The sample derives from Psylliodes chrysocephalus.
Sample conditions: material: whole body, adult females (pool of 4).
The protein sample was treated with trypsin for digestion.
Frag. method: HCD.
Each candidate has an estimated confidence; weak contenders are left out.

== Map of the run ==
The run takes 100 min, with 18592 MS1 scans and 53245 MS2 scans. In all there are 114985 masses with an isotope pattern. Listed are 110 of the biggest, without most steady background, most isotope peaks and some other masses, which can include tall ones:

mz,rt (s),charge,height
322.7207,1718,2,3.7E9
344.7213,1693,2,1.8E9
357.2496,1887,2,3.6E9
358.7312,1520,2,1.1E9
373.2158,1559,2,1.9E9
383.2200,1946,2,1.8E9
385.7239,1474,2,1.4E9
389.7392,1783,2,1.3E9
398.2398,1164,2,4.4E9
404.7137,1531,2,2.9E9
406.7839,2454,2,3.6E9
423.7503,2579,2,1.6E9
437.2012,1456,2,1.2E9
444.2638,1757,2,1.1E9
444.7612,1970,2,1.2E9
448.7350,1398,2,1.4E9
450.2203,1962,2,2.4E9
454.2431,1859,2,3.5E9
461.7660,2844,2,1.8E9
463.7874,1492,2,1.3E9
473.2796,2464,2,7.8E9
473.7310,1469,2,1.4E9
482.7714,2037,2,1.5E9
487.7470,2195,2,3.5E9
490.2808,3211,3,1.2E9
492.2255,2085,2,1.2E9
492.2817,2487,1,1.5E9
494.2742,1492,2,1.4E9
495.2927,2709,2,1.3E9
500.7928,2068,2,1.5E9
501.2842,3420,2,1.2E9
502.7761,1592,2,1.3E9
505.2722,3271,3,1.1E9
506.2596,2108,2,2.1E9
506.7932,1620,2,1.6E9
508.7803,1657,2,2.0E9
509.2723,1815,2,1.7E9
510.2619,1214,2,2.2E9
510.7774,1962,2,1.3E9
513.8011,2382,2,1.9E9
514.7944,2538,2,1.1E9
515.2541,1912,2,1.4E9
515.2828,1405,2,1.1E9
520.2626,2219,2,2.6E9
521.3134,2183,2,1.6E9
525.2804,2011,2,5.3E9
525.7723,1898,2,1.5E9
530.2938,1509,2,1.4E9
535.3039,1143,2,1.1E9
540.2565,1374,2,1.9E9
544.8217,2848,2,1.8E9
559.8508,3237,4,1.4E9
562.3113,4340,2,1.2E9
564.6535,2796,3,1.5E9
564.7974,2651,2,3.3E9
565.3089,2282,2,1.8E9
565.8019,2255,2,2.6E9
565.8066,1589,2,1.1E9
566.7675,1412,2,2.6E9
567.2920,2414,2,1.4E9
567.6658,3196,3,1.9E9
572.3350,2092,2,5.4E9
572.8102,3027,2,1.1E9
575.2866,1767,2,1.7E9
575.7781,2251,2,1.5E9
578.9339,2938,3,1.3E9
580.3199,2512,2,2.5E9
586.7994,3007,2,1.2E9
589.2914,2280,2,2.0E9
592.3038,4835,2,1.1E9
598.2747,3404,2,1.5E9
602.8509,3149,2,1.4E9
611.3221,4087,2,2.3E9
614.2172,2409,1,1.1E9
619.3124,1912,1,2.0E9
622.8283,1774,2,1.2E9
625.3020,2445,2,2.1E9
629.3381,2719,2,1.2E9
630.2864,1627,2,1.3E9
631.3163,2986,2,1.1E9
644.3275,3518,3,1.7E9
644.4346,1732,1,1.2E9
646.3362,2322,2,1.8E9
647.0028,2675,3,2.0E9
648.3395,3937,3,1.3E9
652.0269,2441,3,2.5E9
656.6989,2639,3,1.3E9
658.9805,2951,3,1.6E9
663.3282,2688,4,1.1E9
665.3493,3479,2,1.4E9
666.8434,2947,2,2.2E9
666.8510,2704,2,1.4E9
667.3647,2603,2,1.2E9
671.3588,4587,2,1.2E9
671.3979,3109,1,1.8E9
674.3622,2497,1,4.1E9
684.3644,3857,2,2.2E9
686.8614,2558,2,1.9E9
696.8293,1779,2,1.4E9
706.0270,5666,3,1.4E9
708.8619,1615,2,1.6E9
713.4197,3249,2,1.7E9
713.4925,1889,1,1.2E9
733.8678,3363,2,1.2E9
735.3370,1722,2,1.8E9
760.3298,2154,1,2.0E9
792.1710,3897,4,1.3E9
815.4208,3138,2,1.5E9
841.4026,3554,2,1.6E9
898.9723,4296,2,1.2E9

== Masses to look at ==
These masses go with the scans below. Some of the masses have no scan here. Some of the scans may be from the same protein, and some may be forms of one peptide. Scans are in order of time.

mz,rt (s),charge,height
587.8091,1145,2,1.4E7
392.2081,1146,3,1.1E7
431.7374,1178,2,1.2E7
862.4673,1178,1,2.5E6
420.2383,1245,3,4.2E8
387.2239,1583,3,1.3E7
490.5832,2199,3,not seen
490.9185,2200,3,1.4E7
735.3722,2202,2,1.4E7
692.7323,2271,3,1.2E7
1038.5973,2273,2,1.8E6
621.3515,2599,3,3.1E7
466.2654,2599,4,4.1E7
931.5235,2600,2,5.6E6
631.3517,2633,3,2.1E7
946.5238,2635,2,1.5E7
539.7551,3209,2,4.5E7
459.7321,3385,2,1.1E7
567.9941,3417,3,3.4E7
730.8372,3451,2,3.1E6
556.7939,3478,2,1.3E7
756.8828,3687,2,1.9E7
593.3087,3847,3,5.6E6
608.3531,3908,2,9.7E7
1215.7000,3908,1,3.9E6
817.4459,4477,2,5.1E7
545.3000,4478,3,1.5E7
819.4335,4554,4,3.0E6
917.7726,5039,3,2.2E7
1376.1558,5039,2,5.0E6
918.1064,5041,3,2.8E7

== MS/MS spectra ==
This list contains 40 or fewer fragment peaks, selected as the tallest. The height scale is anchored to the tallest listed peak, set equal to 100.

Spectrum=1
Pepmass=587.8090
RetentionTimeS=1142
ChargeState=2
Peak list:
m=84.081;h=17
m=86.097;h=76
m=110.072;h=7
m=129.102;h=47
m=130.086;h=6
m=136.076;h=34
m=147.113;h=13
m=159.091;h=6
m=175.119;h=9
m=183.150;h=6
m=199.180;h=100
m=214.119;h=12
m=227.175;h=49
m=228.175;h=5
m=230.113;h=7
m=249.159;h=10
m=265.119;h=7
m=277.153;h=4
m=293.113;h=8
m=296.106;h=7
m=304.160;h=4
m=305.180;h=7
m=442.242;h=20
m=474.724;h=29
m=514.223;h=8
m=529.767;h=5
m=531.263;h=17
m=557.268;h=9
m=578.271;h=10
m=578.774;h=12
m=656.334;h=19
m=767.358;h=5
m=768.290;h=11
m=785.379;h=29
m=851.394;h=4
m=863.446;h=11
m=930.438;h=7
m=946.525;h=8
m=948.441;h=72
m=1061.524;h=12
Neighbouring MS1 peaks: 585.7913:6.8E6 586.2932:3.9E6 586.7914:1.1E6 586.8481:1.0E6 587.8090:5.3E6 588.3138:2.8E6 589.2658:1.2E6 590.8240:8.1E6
Candidate peptides:
1. ILYEVDHGTK: 0.99
Identified fragments:
Imm-K-NH3	84.081
Imm-L/I	86.097
Imm-H	110.072
y1-H2O+	129.102
y1-NH3+	130.086
Imm-Y	136.076
y1+	147.113
a2+	199.180
b2+	227.175
int LY-CO	249.159
int YE-CO	265.119
int LY	277.153
int YE	293.113
y3+	305.180
y4+	442.242
y8++	474.724
y9++	531.263
y5+	557.268
y6+	656.334
y7+	785.379
y8-H2O+	930.438
y8+	948.441
y9+	1061.524

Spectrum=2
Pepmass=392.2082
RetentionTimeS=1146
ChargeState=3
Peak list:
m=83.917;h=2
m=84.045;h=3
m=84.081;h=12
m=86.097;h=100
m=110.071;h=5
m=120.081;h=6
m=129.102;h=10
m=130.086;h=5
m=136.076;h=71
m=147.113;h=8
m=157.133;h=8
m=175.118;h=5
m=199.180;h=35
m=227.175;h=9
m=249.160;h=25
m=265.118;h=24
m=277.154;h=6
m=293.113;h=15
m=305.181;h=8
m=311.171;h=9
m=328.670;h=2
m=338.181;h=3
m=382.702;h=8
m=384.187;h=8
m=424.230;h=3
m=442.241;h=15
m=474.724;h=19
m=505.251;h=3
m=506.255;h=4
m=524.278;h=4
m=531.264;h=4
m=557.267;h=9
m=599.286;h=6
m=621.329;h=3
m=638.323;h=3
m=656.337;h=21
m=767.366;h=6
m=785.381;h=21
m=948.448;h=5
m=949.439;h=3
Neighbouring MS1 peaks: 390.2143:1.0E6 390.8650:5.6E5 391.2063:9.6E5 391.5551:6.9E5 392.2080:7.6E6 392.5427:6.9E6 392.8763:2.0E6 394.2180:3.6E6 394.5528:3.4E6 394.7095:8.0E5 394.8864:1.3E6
The same neutral mass as scan 1, at another charge and at about the same time. Shared peaks include that scan's y3+, y4+, y5+, y6+, y7+, y8+, y8++ and y9++.
Candidate peptides:
1. ILYEVDHGTK: 0.99
Identified fragments:
Imm-E-H2O	84.045
Imm-K-NH3	84.081
Imm-L/I	86.097
Imm-H	110.071
y1-H2O+	129.102
y1-NH3+	130.086
Imm-Y	136.076
y1+	147.113
a2+	199.180
b2+	227.175
int LY-CO	249.160
int YE-CO	265.118
int LY	277.154
int YE	293.113
y3+	305.181
y6++	328.670
y7-H2O++	384.187
y4-H2O+	424.230
y4+	442.241
y8++	474.724
y9++	531.264
y5+	557.267
y6-H2O+	638.323
y6+	656.337
y7-H2O+	767.366
y7+	785.381
y8+	948.448

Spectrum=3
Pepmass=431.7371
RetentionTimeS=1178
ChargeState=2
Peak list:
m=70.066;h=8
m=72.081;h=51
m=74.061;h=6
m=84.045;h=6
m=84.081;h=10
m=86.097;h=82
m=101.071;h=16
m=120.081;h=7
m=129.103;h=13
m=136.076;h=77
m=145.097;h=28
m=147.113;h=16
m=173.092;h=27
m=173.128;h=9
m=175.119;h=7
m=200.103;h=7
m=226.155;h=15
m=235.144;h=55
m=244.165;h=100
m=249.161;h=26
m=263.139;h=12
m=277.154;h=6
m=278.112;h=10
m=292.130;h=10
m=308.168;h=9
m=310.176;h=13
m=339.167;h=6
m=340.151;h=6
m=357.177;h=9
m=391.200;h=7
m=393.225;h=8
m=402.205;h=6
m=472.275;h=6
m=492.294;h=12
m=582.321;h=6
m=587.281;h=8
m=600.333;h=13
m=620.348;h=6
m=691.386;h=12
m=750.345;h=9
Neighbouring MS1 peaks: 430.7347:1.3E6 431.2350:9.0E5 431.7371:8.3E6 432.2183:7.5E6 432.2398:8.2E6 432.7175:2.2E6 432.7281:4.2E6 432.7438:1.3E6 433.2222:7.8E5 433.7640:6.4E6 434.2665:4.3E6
Candidate peptides:
1. VYQIDPK: 0.95
Identified fragments:
Imm-P	70.066
Imm-V	72.081
Imm-Q-NH3	84.045
Imm-K-NH3	84.081
Imm-L/I	86.097
Imm-Q	101.071
y1-H2O+	129.103
Imm-Y	136.076
y1+	147.113
y2-H2O+	226.155
a2+	235.144
y2+	244.165
b2+	263.139
int YQ	292.130
int QID	357.177
b3+	391.200
y4+	472.275
y5-H2O+	582.321
y5+	600.333

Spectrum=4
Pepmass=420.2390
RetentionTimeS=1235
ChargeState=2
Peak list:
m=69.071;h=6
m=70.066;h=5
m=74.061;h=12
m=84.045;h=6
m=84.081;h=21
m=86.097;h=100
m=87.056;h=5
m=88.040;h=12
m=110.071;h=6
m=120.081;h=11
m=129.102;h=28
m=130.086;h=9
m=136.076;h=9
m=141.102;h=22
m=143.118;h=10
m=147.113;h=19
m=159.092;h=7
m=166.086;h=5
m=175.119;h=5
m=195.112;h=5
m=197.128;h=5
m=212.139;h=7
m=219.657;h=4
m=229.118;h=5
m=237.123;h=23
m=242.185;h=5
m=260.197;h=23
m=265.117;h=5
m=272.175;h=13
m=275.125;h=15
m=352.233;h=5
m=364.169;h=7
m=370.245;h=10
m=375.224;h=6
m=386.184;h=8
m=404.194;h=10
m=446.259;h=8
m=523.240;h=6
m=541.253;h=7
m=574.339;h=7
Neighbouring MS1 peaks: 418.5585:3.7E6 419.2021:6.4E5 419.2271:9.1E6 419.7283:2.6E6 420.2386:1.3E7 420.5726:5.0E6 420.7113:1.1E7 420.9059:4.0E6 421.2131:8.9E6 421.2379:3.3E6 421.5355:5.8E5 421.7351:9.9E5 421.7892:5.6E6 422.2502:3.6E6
Candidate peptides: unknown

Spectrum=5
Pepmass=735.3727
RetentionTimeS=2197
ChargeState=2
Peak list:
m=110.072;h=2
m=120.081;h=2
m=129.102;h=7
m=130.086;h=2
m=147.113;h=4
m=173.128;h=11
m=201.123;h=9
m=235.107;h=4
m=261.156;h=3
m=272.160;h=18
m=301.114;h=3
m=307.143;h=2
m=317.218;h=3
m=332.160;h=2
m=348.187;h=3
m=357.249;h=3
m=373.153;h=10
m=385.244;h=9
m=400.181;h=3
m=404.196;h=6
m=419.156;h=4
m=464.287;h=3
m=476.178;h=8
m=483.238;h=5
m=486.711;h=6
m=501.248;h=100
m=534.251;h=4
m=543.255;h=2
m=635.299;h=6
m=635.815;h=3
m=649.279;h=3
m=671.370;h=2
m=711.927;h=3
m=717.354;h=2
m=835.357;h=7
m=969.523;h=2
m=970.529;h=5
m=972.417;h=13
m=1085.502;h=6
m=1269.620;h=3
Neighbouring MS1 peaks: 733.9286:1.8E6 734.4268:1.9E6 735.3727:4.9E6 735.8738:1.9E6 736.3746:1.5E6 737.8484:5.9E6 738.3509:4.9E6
Candidate peptides:
1. SIALIHWDGESNK: 0.99
Identified fragments:
Imm-H	110.072
y1-H2O+	129.102
y1-NH3+	130.086
y1+	147.113
a2+	173.128
b2+	201.123
y2+	261.156
b3+	272.160
y3+	348.187
a4+	357.249
b4+	385.244
y8++	486.711
y5+	534.251
y9++	543.255
y6+	649.279
y7+	835.357
y8+	972.417
y9+	1085.502
y11+	1269.620

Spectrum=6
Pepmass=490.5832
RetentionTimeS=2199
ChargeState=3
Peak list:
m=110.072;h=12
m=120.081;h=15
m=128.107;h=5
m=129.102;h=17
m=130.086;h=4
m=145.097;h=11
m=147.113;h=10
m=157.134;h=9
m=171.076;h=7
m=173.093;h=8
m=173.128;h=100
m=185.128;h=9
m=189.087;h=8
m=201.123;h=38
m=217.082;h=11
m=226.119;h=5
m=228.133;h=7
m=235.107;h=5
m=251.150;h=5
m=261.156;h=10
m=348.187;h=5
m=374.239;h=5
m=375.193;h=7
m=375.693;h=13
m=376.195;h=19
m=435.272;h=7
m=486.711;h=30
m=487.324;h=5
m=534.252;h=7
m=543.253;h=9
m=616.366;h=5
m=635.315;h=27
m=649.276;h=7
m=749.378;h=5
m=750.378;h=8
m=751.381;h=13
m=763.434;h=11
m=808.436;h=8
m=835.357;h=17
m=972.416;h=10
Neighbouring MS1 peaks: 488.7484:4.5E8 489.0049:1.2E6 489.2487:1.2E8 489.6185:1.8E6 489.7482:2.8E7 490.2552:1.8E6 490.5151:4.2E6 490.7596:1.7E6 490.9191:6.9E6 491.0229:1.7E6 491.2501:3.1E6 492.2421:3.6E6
Same neutral mass as scan 5, at another charge and at about the same time. The peaks in common include scan 5's y2+, y3+, y5+, y6+, y7+, y8+, y8++ and y9++.
Candidate peptides:
1. SIALIHWDGESNK: 0.99
Identified fragments:
Imm-H	110.072
y1-H2O+	129.102
y1-NH3+	130.086
y1+	147.113
int IA-CO	157.134
a2+	173.128
int IA	185.128
int ES-CO	189.087
b2+	201.123
int ES	217.082
int IH	251.150
y2+	261.156
y3+	348.187
int ALIH	435.272
y8++	486.711
y5+	534.252
y9++	543.253
y11++	635.315
y6+	649.276
y7+	835.357
y8+	972.416

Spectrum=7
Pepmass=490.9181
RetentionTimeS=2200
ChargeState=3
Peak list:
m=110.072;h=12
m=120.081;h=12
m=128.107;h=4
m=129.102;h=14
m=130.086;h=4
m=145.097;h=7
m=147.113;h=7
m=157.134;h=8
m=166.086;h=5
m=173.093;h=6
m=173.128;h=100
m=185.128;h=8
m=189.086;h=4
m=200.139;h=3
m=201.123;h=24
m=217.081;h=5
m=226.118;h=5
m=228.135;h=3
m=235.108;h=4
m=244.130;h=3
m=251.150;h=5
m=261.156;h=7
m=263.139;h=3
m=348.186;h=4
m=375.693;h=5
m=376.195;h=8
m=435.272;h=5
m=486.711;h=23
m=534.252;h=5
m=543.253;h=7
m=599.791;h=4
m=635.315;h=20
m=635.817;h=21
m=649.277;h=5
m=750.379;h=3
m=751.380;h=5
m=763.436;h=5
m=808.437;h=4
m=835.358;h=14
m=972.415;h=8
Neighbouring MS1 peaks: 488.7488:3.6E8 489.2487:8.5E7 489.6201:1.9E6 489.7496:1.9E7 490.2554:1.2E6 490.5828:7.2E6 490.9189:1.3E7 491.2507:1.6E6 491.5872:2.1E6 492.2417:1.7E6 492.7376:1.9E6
Candidate peptides:
1. SIALIHWDGESNK as its M+1 isotope: 0.99
Identified fragments:
Imm-H	110.072
y1-H2O+	129.102
y1-NH3+	130.086
y1+	147.113
int IA-CO	157.134
y3-NH3++	166.086
a2+	173.128
int IA	185.128
int ES-CO	189.086
b2+	201.123
int ES	217.081
y2-NH3+	244.130
int IH	251.150
y2+	261.156
y3+	348.186
int ALIH	435.272
y8++	486.711
y5+	534.252
y9++	543.253
y10++	599.791
y11++	635.315
y11++ iso1	635.817
y6+	649.277
y7+	835.358
y8+	972.415

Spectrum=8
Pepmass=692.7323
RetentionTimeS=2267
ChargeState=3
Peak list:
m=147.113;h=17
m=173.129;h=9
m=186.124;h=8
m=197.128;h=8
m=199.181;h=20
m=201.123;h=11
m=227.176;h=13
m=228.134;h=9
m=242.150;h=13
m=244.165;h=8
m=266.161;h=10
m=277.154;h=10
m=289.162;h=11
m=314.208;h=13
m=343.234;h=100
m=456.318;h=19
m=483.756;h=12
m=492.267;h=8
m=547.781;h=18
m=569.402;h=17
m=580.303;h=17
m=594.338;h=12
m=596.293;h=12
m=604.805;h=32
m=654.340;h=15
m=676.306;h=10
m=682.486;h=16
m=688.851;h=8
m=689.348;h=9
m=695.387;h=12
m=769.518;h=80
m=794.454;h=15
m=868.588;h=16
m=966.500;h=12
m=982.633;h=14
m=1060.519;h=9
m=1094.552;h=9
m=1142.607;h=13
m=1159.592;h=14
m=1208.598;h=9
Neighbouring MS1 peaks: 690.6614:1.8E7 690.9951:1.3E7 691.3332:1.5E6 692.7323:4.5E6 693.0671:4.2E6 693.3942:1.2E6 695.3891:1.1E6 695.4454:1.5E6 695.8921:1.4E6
Candidate peptides:
1. KHTQVTVGDQNVSIIIPVK: 0.99
Identified fragments:
y1+	147.113
int VT-CO	173.129
int PV	197.128
int II-CO	199.181
int VT	201.123
int II	227.176
int QV	228.134
b2+	266.161
b5-NH3++	289.162
int SII	314.208
y3+	343.234
y4+	456.318
b9++	483.756
b10++	547.781
y5+	569.402
b5+	594.338
b11-NH3++	596.293
b11++	604.805
b12++	654.340
y6+	682.486
b13-H2O++	688.851
b13-NH3++	689.348
b6+	695.387
y7+	769.518
b7+	794.454
y8+	868.588
b9+	966.500
y9+	982.633
b10+	1094.552
b11+	1208.598

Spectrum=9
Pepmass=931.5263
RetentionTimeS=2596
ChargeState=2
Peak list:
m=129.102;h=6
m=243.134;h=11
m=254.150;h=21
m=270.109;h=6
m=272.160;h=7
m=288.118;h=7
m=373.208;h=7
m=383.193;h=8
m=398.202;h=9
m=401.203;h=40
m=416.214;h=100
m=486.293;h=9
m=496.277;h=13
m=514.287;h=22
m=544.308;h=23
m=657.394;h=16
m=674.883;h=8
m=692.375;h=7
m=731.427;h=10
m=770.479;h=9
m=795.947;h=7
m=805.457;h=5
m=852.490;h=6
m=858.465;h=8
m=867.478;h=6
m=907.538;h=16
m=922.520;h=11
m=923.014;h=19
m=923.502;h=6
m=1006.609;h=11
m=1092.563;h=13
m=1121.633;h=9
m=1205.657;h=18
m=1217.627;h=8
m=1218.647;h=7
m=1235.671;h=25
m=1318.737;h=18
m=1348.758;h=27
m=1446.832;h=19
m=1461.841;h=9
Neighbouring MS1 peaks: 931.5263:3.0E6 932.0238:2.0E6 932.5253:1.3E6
Candidate peptides:
1. GTIEIINDVHILKPGDK: 0.99
Identified fragments:
y1-H2O+	129.102
int IE	243.134
b3-H2O+	254.150
int PGD	270.109
b3+	272.160
a4+	373.208
b4-H2O+	383.193
y4-H2O+	398.202
b4+	401.203
y4+	416.214
a5+	486.293
b5-H2O+	496.277
b5+	514.287
y5+	544.308
y6+	657.394
y12++	674.883
y13++	731.427
y7+	770.479
y14++	795.947
y15++	852.490
b16++	858.465
y8+	907.538
parent-H2O++	922.520
parent-NH3++	923.014
y9+	1006.609
b10+	1092.563
y10+	1121.633
b11+	1205.657
y11-NH3+	1218.647
y11+	1235.671
b12+	1318.737
y12+	1348.758
b13+	1446.832
y13+	1461.841

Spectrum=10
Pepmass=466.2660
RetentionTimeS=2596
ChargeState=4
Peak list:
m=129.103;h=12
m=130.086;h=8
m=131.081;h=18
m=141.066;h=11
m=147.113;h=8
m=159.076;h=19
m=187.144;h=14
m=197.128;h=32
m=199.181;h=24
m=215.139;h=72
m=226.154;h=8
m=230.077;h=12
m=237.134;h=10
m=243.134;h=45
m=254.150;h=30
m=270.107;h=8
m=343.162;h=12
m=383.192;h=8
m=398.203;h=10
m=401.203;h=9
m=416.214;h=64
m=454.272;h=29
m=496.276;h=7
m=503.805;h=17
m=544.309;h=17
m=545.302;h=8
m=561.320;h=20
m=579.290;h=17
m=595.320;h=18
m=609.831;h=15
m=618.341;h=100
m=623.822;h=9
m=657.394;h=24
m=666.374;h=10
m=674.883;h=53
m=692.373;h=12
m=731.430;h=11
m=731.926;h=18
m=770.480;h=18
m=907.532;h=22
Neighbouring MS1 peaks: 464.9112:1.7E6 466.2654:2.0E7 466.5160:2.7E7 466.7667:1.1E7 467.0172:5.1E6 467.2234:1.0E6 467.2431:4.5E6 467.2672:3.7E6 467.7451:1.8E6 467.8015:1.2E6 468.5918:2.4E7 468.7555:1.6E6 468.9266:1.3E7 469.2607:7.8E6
Same neutral mass as scan 9, in a different charge state and at about the same time. Shared peaks include that scan's b4+, y4+, y5+, y6+, y7+, y8+, y12++ and y13++.
Candidate peptides:
1. GTIEIINDVHILKPGDK: 0.99
Identified fragments:
y1-H2O+	129.103
y1-NH3+	130.086
a2+	131.081
b2-H2O+	141.066
y1+	147.113
b2+	159.076
int TI-CO	187.144
int TI-H2O	197.128
int TI	215.139
int KP	226.154
int ND	230.077
int VH	237.134
int IE	243.134
b3-H2O+	254.150
int PGD	270.107
int IND	343.162
b4-H2O+	383.192
y4-H2O+	398.203
b4+	401.203
y4+	416.214
y8++	454.272
b5-H2O+	496.276
y9++	503.805
y5+	544.309
y10++	561.320
y11-NH3++	609.831
y11++	618.341
y6+	657.394
y12-NH3++	666.374
y12++	674.883
y13++	731.430
y13++ iso1	731.926
y7+	770.480
y8+	907.532

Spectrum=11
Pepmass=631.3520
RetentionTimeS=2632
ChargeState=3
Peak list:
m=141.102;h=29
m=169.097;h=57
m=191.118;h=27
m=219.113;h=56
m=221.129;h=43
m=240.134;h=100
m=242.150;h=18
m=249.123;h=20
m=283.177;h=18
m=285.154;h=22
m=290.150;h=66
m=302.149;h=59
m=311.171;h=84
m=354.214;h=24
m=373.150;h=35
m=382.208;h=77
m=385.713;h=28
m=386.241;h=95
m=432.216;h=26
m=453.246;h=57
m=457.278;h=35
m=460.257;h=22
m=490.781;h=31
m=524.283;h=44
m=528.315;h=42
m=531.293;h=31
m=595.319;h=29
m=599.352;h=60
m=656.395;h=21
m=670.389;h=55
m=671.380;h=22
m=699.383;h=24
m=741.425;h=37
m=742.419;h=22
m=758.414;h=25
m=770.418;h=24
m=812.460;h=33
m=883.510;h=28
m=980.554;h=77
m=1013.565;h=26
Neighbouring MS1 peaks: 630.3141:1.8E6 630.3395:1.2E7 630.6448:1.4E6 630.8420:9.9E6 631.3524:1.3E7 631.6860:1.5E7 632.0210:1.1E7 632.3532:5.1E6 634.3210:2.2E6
Candidate peptides:
1. FAAVAAPAAAAPAAAAAAAPAAK: 0.99
Identified fragments:
int AP-CO	141.102
int AP	169.097
a2+	191.118
b2+	219.113
int AAP	240.134
int AAV	242.150
int AAAA	285.154
b3+	290.150
int AAPA	311.171
int PAAAA	382.208
y4+	386.241
int PAAAAA	453.246
y5+	457.278
b5+	460.257
y12++	490.781
y6+	528.315
b6+	531.293
y7+	599.352
y8+	670.389
b8+	699.383
y9+	741.425
b9+	770.418
y10+	812.460
y12+	980.554

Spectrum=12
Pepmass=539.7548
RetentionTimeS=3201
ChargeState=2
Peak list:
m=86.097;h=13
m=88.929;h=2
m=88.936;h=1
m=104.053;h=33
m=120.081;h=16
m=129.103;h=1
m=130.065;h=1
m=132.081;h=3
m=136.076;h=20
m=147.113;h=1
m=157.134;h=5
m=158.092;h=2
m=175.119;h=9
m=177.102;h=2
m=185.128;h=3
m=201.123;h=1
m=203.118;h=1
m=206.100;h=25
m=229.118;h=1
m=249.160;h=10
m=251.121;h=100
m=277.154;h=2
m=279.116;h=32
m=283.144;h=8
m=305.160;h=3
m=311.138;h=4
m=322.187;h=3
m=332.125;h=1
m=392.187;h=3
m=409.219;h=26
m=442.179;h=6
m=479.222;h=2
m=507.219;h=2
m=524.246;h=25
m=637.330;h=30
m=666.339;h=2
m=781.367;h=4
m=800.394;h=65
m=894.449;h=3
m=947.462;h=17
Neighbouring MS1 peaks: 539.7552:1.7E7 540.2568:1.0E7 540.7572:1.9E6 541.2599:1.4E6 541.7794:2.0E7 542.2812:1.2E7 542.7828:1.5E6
Candidate peptides:
1. MFYIDSFR: 0.99
Identified fragments:
Imm-L/I	86.097
Imm-M	104.053
Imm-F	120.081
Imm-Y	136.076
y1-NH3+	158.092
y1+	175.119
int ID-CO	201.123
int ID	229.118
int YI-CO	249.160
a2+	251.121
int YI	277.154
b2+	279.116
int FY-CO	283.144
y2-NH3+	305.160
int FY	311.138
y2+	322.187
y3+	409.219
b3+	442.179
y4-NH3+	507.219
y4+	524.246
y5+	637.330
y6+	800.394
y7+	947.462

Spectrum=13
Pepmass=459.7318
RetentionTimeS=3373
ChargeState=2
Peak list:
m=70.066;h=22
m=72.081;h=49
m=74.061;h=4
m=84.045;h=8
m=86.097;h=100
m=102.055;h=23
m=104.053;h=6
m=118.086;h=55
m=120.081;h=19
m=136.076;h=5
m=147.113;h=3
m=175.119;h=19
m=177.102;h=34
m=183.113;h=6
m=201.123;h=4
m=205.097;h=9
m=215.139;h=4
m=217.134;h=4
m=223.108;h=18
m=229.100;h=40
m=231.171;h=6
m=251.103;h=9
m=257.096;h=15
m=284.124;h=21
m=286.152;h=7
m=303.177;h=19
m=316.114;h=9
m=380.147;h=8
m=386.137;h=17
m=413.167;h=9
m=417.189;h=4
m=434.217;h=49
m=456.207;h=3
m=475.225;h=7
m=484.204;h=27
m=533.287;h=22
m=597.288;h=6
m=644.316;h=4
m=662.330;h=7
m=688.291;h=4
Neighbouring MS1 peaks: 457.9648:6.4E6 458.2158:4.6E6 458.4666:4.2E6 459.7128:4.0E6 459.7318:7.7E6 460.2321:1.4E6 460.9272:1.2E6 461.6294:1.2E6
Candidate peptides: not identified

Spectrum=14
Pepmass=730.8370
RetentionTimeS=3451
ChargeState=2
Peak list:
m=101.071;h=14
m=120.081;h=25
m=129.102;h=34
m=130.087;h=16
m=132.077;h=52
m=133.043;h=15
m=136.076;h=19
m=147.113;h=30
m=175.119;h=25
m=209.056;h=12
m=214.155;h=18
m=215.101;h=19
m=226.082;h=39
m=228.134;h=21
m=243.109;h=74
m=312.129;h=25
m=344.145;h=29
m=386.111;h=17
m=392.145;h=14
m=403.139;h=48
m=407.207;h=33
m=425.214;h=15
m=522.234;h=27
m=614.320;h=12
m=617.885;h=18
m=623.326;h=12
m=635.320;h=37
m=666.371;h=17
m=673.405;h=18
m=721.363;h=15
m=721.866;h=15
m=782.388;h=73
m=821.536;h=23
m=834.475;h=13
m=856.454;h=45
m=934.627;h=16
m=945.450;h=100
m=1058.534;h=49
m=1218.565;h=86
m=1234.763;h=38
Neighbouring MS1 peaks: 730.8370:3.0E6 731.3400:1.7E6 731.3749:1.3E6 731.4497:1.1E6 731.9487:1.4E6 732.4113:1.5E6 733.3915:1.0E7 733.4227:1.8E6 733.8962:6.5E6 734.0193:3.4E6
Candidate peptides:
1. NQC[Carbamidomethyl]LYFLDMTR: 0.99
Identified fragments:
Imm-Q	101.071
Imm-F	120.081
Imm-C(cam)	133.043
Imm-Y	136.076
y1+	175.119
b2-NH3+	226.082
b2+	243.109
b3-NH3+	386.111
b3+	403.139
y3+	407.207
y4+	522.234
y5+	635.320
y6+	782.388
y7+	945.450
y8+	1058.534
y9+	1218.565

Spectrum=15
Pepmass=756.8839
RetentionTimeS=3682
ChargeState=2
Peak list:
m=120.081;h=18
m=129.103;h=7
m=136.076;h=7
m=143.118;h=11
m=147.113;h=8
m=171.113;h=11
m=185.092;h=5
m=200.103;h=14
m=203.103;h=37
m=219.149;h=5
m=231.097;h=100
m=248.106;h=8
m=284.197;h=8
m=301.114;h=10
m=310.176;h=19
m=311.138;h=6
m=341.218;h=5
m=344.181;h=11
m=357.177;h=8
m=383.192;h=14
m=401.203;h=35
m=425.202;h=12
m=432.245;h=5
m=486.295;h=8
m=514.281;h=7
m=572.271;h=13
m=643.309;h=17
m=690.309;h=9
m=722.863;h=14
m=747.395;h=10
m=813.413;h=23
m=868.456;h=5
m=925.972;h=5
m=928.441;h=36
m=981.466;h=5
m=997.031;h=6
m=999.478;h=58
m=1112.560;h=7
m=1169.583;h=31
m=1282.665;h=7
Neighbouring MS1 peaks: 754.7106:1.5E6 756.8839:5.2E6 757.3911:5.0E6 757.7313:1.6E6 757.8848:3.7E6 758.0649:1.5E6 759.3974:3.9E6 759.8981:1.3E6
Candidate peptides:
1. TEIGIAN[Deamidated]GIAFDYK: 0.99
Identified fragments:
Imm-F	120.081
y1-H2O+	129.103
Imm-Y	136.076
int IG-CO	143.118
y1+	147.113
int IG	171.113
a2+	203.103
b2+	231.097
int IGI	284.197
y2+	310.176
b3+	344.181
int GIAN[Deamidated]	357.177
b4-H2O+	383.192
b4+	401.203
y3+	425.202
a5+	486.295
b5+	514.281
y4+	572.271
y5+	643.309
y7+	813.413
y8+	928.441
y9-H2O+	981.466
y9+	999.478
y10+	1112.560
y11+	1169.583
y12+	1282.665

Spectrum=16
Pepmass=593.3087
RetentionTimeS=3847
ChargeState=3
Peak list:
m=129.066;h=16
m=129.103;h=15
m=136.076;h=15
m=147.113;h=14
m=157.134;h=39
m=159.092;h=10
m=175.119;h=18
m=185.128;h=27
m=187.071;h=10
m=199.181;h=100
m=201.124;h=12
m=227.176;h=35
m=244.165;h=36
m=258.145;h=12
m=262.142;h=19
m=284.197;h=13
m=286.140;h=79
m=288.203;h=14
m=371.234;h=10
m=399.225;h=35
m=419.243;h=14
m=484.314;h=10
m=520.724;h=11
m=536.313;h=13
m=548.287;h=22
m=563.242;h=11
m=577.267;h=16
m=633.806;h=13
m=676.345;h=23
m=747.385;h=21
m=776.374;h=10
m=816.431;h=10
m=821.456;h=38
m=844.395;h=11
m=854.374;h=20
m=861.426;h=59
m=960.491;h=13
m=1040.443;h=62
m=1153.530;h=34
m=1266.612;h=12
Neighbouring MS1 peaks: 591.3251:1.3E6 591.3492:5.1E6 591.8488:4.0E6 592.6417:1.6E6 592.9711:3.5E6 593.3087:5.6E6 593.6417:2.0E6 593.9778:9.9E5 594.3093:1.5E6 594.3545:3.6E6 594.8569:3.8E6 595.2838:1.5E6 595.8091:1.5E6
Candidate peptides:
1. ILDGLLLGEGPHWDDK: 0.99
Identified fragments:
y1-H2O+	129.103
y1+	147.113
Imm-W	159.092
int GE	187.071
a2+	199.181
b2+	227.176
y2+	262.142
int GLL	284.197
int LDG	286.140
b4+	399.225
y9++	520.724
y4+	563.242
y10++	577.267
y11++	633.806
y14++	776.374
y7+	854.374
y9+	1040.443
y10+	1153.530
y11+	1266.612

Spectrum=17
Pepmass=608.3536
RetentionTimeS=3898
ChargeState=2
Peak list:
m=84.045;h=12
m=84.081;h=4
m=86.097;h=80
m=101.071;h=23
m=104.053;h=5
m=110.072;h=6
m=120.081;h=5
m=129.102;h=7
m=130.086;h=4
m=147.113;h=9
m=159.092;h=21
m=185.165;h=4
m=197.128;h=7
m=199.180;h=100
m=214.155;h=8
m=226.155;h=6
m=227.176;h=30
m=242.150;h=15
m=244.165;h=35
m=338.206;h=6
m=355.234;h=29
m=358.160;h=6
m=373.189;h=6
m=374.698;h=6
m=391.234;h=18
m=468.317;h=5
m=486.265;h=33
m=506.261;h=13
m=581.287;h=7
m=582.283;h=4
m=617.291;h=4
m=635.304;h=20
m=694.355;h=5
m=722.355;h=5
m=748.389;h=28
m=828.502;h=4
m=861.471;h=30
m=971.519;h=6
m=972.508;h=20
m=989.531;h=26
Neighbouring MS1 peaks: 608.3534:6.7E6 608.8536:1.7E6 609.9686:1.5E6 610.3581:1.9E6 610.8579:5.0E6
Candidate peptides:
1. LIQLLEDFPK: 0.99
Identified fragments:
Imm-E-H2O	84.045
Imm-K-NH3	84.081
Imm-L/I	86.097
Imm-Q	101.071
Imm-F	120.081
y1-H2O+	129.102
y1-NH3+	130.086
y1+	147.113
a2+	199.180
int IQ-CO	214.155
y2-H2O+	226.155
b2+	227.176
int IQ	242.150
y2+	244.165
b3-NH3+	338.206
b3+	355.234
int LED	358.160
y6++	374.698
y3+	391.234
b4+	468.317
y8-H2O++	486.265
y4+	506.261
y5-H2O+	617.291
y5+	635.304
y6+	748.389
y7+	861.471
y8-H2O+	971.519
y8-NH3+	972.508
y8+	989.531

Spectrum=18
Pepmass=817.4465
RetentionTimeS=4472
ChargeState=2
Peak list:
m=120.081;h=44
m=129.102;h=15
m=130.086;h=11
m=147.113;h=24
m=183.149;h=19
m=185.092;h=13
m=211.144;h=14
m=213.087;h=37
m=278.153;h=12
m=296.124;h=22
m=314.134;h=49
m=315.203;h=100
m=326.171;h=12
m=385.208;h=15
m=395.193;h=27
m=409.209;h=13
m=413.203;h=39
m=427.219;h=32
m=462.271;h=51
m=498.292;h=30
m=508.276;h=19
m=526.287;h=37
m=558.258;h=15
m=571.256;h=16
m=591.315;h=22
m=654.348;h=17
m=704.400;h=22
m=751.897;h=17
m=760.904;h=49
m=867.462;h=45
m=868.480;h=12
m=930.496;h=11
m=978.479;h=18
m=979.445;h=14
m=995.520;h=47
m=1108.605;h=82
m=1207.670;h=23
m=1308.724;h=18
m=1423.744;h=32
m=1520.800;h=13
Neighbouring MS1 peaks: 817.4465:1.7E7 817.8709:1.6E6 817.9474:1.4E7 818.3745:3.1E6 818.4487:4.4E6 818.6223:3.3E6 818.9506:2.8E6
Candidate peptides:
1. IPDTVLQYIEFPAK: 0.99
Identified fragments:
Imm-F	120.081
y1-H2O+	129.102
y1-NH3+	130.086
y1+	147.113
a2+	183.149
int PD-CO	185.092
b2+	211.144
int PD	213.087
int PDT-H2O	296.124
int PDT	314.134
y3+	315.203
b3+	326.171
b4-H2O+	409.209
int PDTV	413.203
b4+	427.219
y4+	462.271
a5+	498.292
b5-H2O+	508.276
b5+	526.287
y5+	591.315
int PDTVLQ	654.348
y6+	704.400
y13-H2O++	751.897
y13++	760.904
y7+	867.462
b8+	930.496
y8+	995.520
y9+	1108.605
y10+	1207.670
y11+	1308.724
y12+	1423.744
y13+	1520.800

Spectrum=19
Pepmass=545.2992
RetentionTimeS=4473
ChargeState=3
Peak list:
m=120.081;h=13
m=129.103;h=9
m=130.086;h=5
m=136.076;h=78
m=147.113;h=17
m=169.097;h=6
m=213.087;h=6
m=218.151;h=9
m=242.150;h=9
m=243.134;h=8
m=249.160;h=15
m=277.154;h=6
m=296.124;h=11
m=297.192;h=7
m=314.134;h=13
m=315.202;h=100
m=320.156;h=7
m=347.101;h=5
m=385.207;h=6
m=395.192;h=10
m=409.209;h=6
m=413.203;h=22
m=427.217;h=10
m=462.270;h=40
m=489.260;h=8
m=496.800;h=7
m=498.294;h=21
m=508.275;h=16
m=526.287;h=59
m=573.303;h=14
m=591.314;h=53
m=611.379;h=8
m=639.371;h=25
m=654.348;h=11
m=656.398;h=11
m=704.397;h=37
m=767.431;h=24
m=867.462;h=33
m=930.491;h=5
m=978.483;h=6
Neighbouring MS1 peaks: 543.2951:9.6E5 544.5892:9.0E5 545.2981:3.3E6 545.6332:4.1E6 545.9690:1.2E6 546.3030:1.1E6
Same neutral mass as scan 18, in a different charge state and at about the same time. The peaks in common include scan 18's b5+, b8+, y1+, y3+, y4+, y5+, y6+ and y7+.
Candidate peptides:
1. IPDTVLQYIEFPAK: 0.99
Identified fragments:
Imm-F	120.081
y1-H2O+	129.103
y1-NH3+	130.086
Imm-Y	136.076
y1+	147.113
int PA	169.097
int PD	213.087
y2+	218.151
int LQ	242.150
int IE	243.134
int YI-CO	249.160
int YI	277.154
int PDT-H2O	296.124
y3-H2O+	297.192
int PDT	314.134
y3+	315.202
b4-H2O+	409.209
int PDTV	413.203
b4+	427.217
y4+	462.270
y8-H2O++	489.260
a5+	498.294
b5-H2O+	508.275
b5+	526.287
y5-H2O+	573.303
y5+	591.314
a6+	611.379
b6+	639.371
int PDTVLQ	654.348
y6+	704.397
b7+	767.431
y7+	867.462
b8+	930.491

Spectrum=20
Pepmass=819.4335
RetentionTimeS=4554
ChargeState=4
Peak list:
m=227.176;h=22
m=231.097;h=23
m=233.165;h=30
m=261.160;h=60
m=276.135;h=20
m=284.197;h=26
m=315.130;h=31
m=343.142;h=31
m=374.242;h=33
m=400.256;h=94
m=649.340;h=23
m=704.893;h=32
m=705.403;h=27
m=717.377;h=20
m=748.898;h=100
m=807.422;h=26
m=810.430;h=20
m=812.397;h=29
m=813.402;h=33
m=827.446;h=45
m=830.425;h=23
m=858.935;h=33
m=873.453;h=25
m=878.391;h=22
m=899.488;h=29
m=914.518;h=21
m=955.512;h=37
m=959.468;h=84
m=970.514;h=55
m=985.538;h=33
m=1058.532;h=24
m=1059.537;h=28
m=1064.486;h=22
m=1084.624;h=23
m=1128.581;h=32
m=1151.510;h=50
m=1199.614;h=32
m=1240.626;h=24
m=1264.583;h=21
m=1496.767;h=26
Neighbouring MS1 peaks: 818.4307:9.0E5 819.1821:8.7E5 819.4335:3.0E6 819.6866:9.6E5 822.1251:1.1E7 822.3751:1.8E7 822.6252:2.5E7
Candidate peptides:
1. FLAGVQNLAAVC[Carbamidomethyl]LSIGYPTVASAPHSIANGFK as its M+1 isotope: 0.90
Identified fragments:
a2+	233.165
b2+	261.160
y15++	748.898
y16++	830.425
y17++	858.935
y8+	873.453
b9+	914.518
y9+	970.514
b10+	985.538
b11+	1084.624
y11+	1128.581
y12+	1199.614
y15+	1496.767

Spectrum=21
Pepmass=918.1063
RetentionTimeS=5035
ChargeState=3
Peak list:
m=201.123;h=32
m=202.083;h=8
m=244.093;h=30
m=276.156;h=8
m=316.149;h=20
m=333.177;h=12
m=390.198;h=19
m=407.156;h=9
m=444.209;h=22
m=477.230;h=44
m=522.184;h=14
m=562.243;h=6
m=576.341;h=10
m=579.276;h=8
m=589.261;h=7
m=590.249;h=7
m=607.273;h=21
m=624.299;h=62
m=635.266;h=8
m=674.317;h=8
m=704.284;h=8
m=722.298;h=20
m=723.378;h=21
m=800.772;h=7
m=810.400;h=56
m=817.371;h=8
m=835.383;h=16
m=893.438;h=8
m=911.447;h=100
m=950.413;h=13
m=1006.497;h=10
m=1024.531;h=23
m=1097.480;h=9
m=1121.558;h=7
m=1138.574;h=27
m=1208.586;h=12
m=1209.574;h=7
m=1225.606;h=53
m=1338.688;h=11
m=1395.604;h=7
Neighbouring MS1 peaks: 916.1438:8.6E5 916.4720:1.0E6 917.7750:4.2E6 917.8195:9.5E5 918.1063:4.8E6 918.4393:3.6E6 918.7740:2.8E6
Candidate peptides:
1. SLDQYDIDFGTGTLSNLTSVFSNEK as its M+1 isotope: 0.99
Identified fragments:
b2+	201.123
int SN	202.083
int DQ	244.093
y2+	276.156
b3+	316.149
y3+	390.198
int DQY	407.156
b4+	444.209
y4+	477.230
int DQYD	522.184
a5+	579.276
b5-H2O+	589.261
b5-NH3+	590.249
b5+	607.273
y5+	624.299
b6-H2O+	704.284
b6+	722.298
y7+	810.400
b7-H2O+	817.371
b7+	835.383
y8-H2O+	893.438
y8+	911.447
b8+	950.413
y19-H2O++	1006.497
y9+	1024.531
b9+	1097.480
y10-NH3+	1121.558
y10+	1138.574
y11-NH3+	1208.586
y22-H2O++	1209.574
y11+	1225.606
y12+	1338.688
b13-H2O+	1395.604

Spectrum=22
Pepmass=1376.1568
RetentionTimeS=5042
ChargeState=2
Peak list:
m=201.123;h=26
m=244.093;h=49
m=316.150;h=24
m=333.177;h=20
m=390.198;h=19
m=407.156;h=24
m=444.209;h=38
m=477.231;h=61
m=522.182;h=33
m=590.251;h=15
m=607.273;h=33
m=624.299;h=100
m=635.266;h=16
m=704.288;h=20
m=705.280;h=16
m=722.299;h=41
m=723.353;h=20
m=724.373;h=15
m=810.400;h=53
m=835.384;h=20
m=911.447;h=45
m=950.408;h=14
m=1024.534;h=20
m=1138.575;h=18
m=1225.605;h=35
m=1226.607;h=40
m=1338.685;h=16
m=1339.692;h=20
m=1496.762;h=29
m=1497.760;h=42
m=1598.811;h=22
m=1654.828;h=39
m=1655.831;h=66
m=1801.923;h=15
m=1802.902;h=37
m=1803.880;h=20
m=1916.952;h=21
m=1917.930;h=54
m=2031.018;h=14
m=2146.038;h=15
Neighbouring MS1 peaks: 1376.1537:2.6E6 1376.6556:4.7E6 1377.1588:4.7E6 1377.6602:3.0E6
Candidate peptides:
1. SLDQYDIDFGTGTLSNLTSVFSNEK: 0.99
Identified fragments:
b2+	201.123
int DQ	244.093
b3+	316.150
y3+	390.198
int DQY	407.156
b4+	444.209
y4+	477.231
int DQYD	522.182
b5-NH3+	590.251
b5+	607.273
y5+	624.299
b6-H2O+	704.288
b6-NH3+	705.280
b6+	722.299
y7+	810.400
b7+	835.384
y8+	911.447
b8+	950.408
y9+	1024.534
y10+	1138.575
y11+	1225.605
y11+ iso1	1226.607
y12+	1338.685
y12+ iso1	1339.692
y14+	1496.762
y14+ iso1	1497.760
y16+	1654.828
y16+ iso1	1655.831

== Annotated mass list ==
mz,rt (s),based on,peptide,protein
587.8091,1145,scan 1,ILYEVDHGTK,Regucalcin (A0A9P0CXQ7)
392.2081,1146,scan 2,ILYEVDHGTK,Regucalcin (A0A9P0CXQ7)
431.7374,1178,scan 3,VYQIDPK,Regucalcin (A0A9P0CXQ7)
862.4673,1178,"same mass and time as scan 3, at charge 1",VYQIDPK,Regucalcin (A0A9P0CXQ7)
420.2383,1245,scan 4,unlabelled,-
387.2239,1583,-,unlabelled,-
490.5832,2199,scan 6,SIALIHWDGESNK,Regucalcin (A0A9P0CXQ7)
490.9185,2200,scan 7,SIALIHWDGESNK as its M+1 isotope,Regucalcin (A0A9P0CXQ7)
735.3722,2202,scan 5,SIALIHWDGESNK,Regucalcin (A0A9P0CXQ7)
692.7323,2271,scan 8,KHTQVTVGDQNVSIIIPVK,Regucalcin (A0A9P0CXQ7)
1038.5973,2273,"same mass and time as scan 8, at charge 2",KHTQVTVGDQNVSIIIPVK,Regucalcin (A0A9P0CXQ7)
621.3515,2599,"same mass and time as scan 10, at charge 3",GTIEIINDVHILKPGDK,60S acidic ribosomal protein P0 (A0A9P0CLX2)
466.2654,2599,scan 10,GTIEIINDVHILKPGDK,60S acidic ribosomal protein P0 (A0A9P0CLX2)
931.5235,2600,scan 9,GTIEIINDVHILKPGDK,60S acidic ribosomal protein P0 (A0A9P0CLX2)
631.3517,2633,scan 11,FAAVAAPAAAAPAAAAAAAPAAK,60S acidic ribosomal protein P0 (A0A9P0CLX2)
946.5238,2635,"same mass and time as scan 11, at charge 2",FAAVAAPAAAAPAAAAAAAPAAK,60S acidic ribosomal protein P0 (A0A9P0CLX2)
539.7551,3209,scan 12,MFYIDSFR,Regucalcin (A0A9P0CXQ7)
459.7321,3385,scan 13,unlabelled,-
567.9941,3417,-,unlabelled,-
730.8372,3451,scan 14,NQC[Carbamidomethyl]LYFLDMTR,Regucalcin (A0A9P0CXQ7)
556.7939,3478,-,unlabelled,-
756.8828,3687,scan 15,TEIGIAN[Deamidated]GIAFDYK,Regucalcin (A0A9P0CXQ7)
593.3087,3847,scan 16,ILDGLLLGEGPHWDDK,Regucalcin (A0A9P0CXQ7)
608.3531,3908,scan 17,LIQLLEDFPK,60S acidic ribosomal protein P0 (A0A9P0CLX2)
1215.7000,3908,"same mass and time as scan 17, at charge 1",LIQLLEDFPK,60S acidic ribosomal protein P0 (A0A9P0CLX2)
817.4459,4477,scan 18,IPDTVLQYIEFPAK,Regucalcin (A0A9P0CXQ7)
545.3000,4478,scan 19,IPDTVLQYIEFPAK,Regucalcin (A0A9P0CXQ7)
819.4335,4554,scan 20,FLAGVQNLAAVC[Carbamidomethyl]LSIGYPTVASAPHSIANGFK as its M+1 isotope,60S acidic ribosomal protein P0 (A0A9P0CLX2)
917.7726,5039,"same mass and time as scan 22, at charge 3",SLDQYDIDFGTGTLSNLTSVFSNEK,Regucalcin (A0A9P0CXQ7)
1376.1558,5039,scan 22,SLDQYDIDFGTGTLSNLTSVFSNEK,Regucalcin (A0A9P0CXQ7)
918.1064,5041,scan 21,SLDQYDIDFGTGTLSNLTSVFSNEK as its M+1 isotope,Regucalcin (A0A9P0CXQ7)

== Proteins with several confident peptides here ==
- Scans 1, 2, 3, 5, 6, 7, 8, 12, 14, 15, 16, 18, 19, 21 and 22: 10 peptides of Regucalcin (PSYICH_LOCUS8466, A0A9P0CXQ7). These scans cover residues 8-34, 46-64, 77-89, 95-104, 153-166, 170-177, 179-203 and 233-253 of its 305 residues.
- Scans 9, 10, 11, 17 and 20: 4 peptides of 60S acidic ribosomal protein P0 (PSYICH_LOCUS5513, A0A9P0CLX2). These scans cover residues 17-26, 150-166, 215-246 and 275-297 of its 317 residues.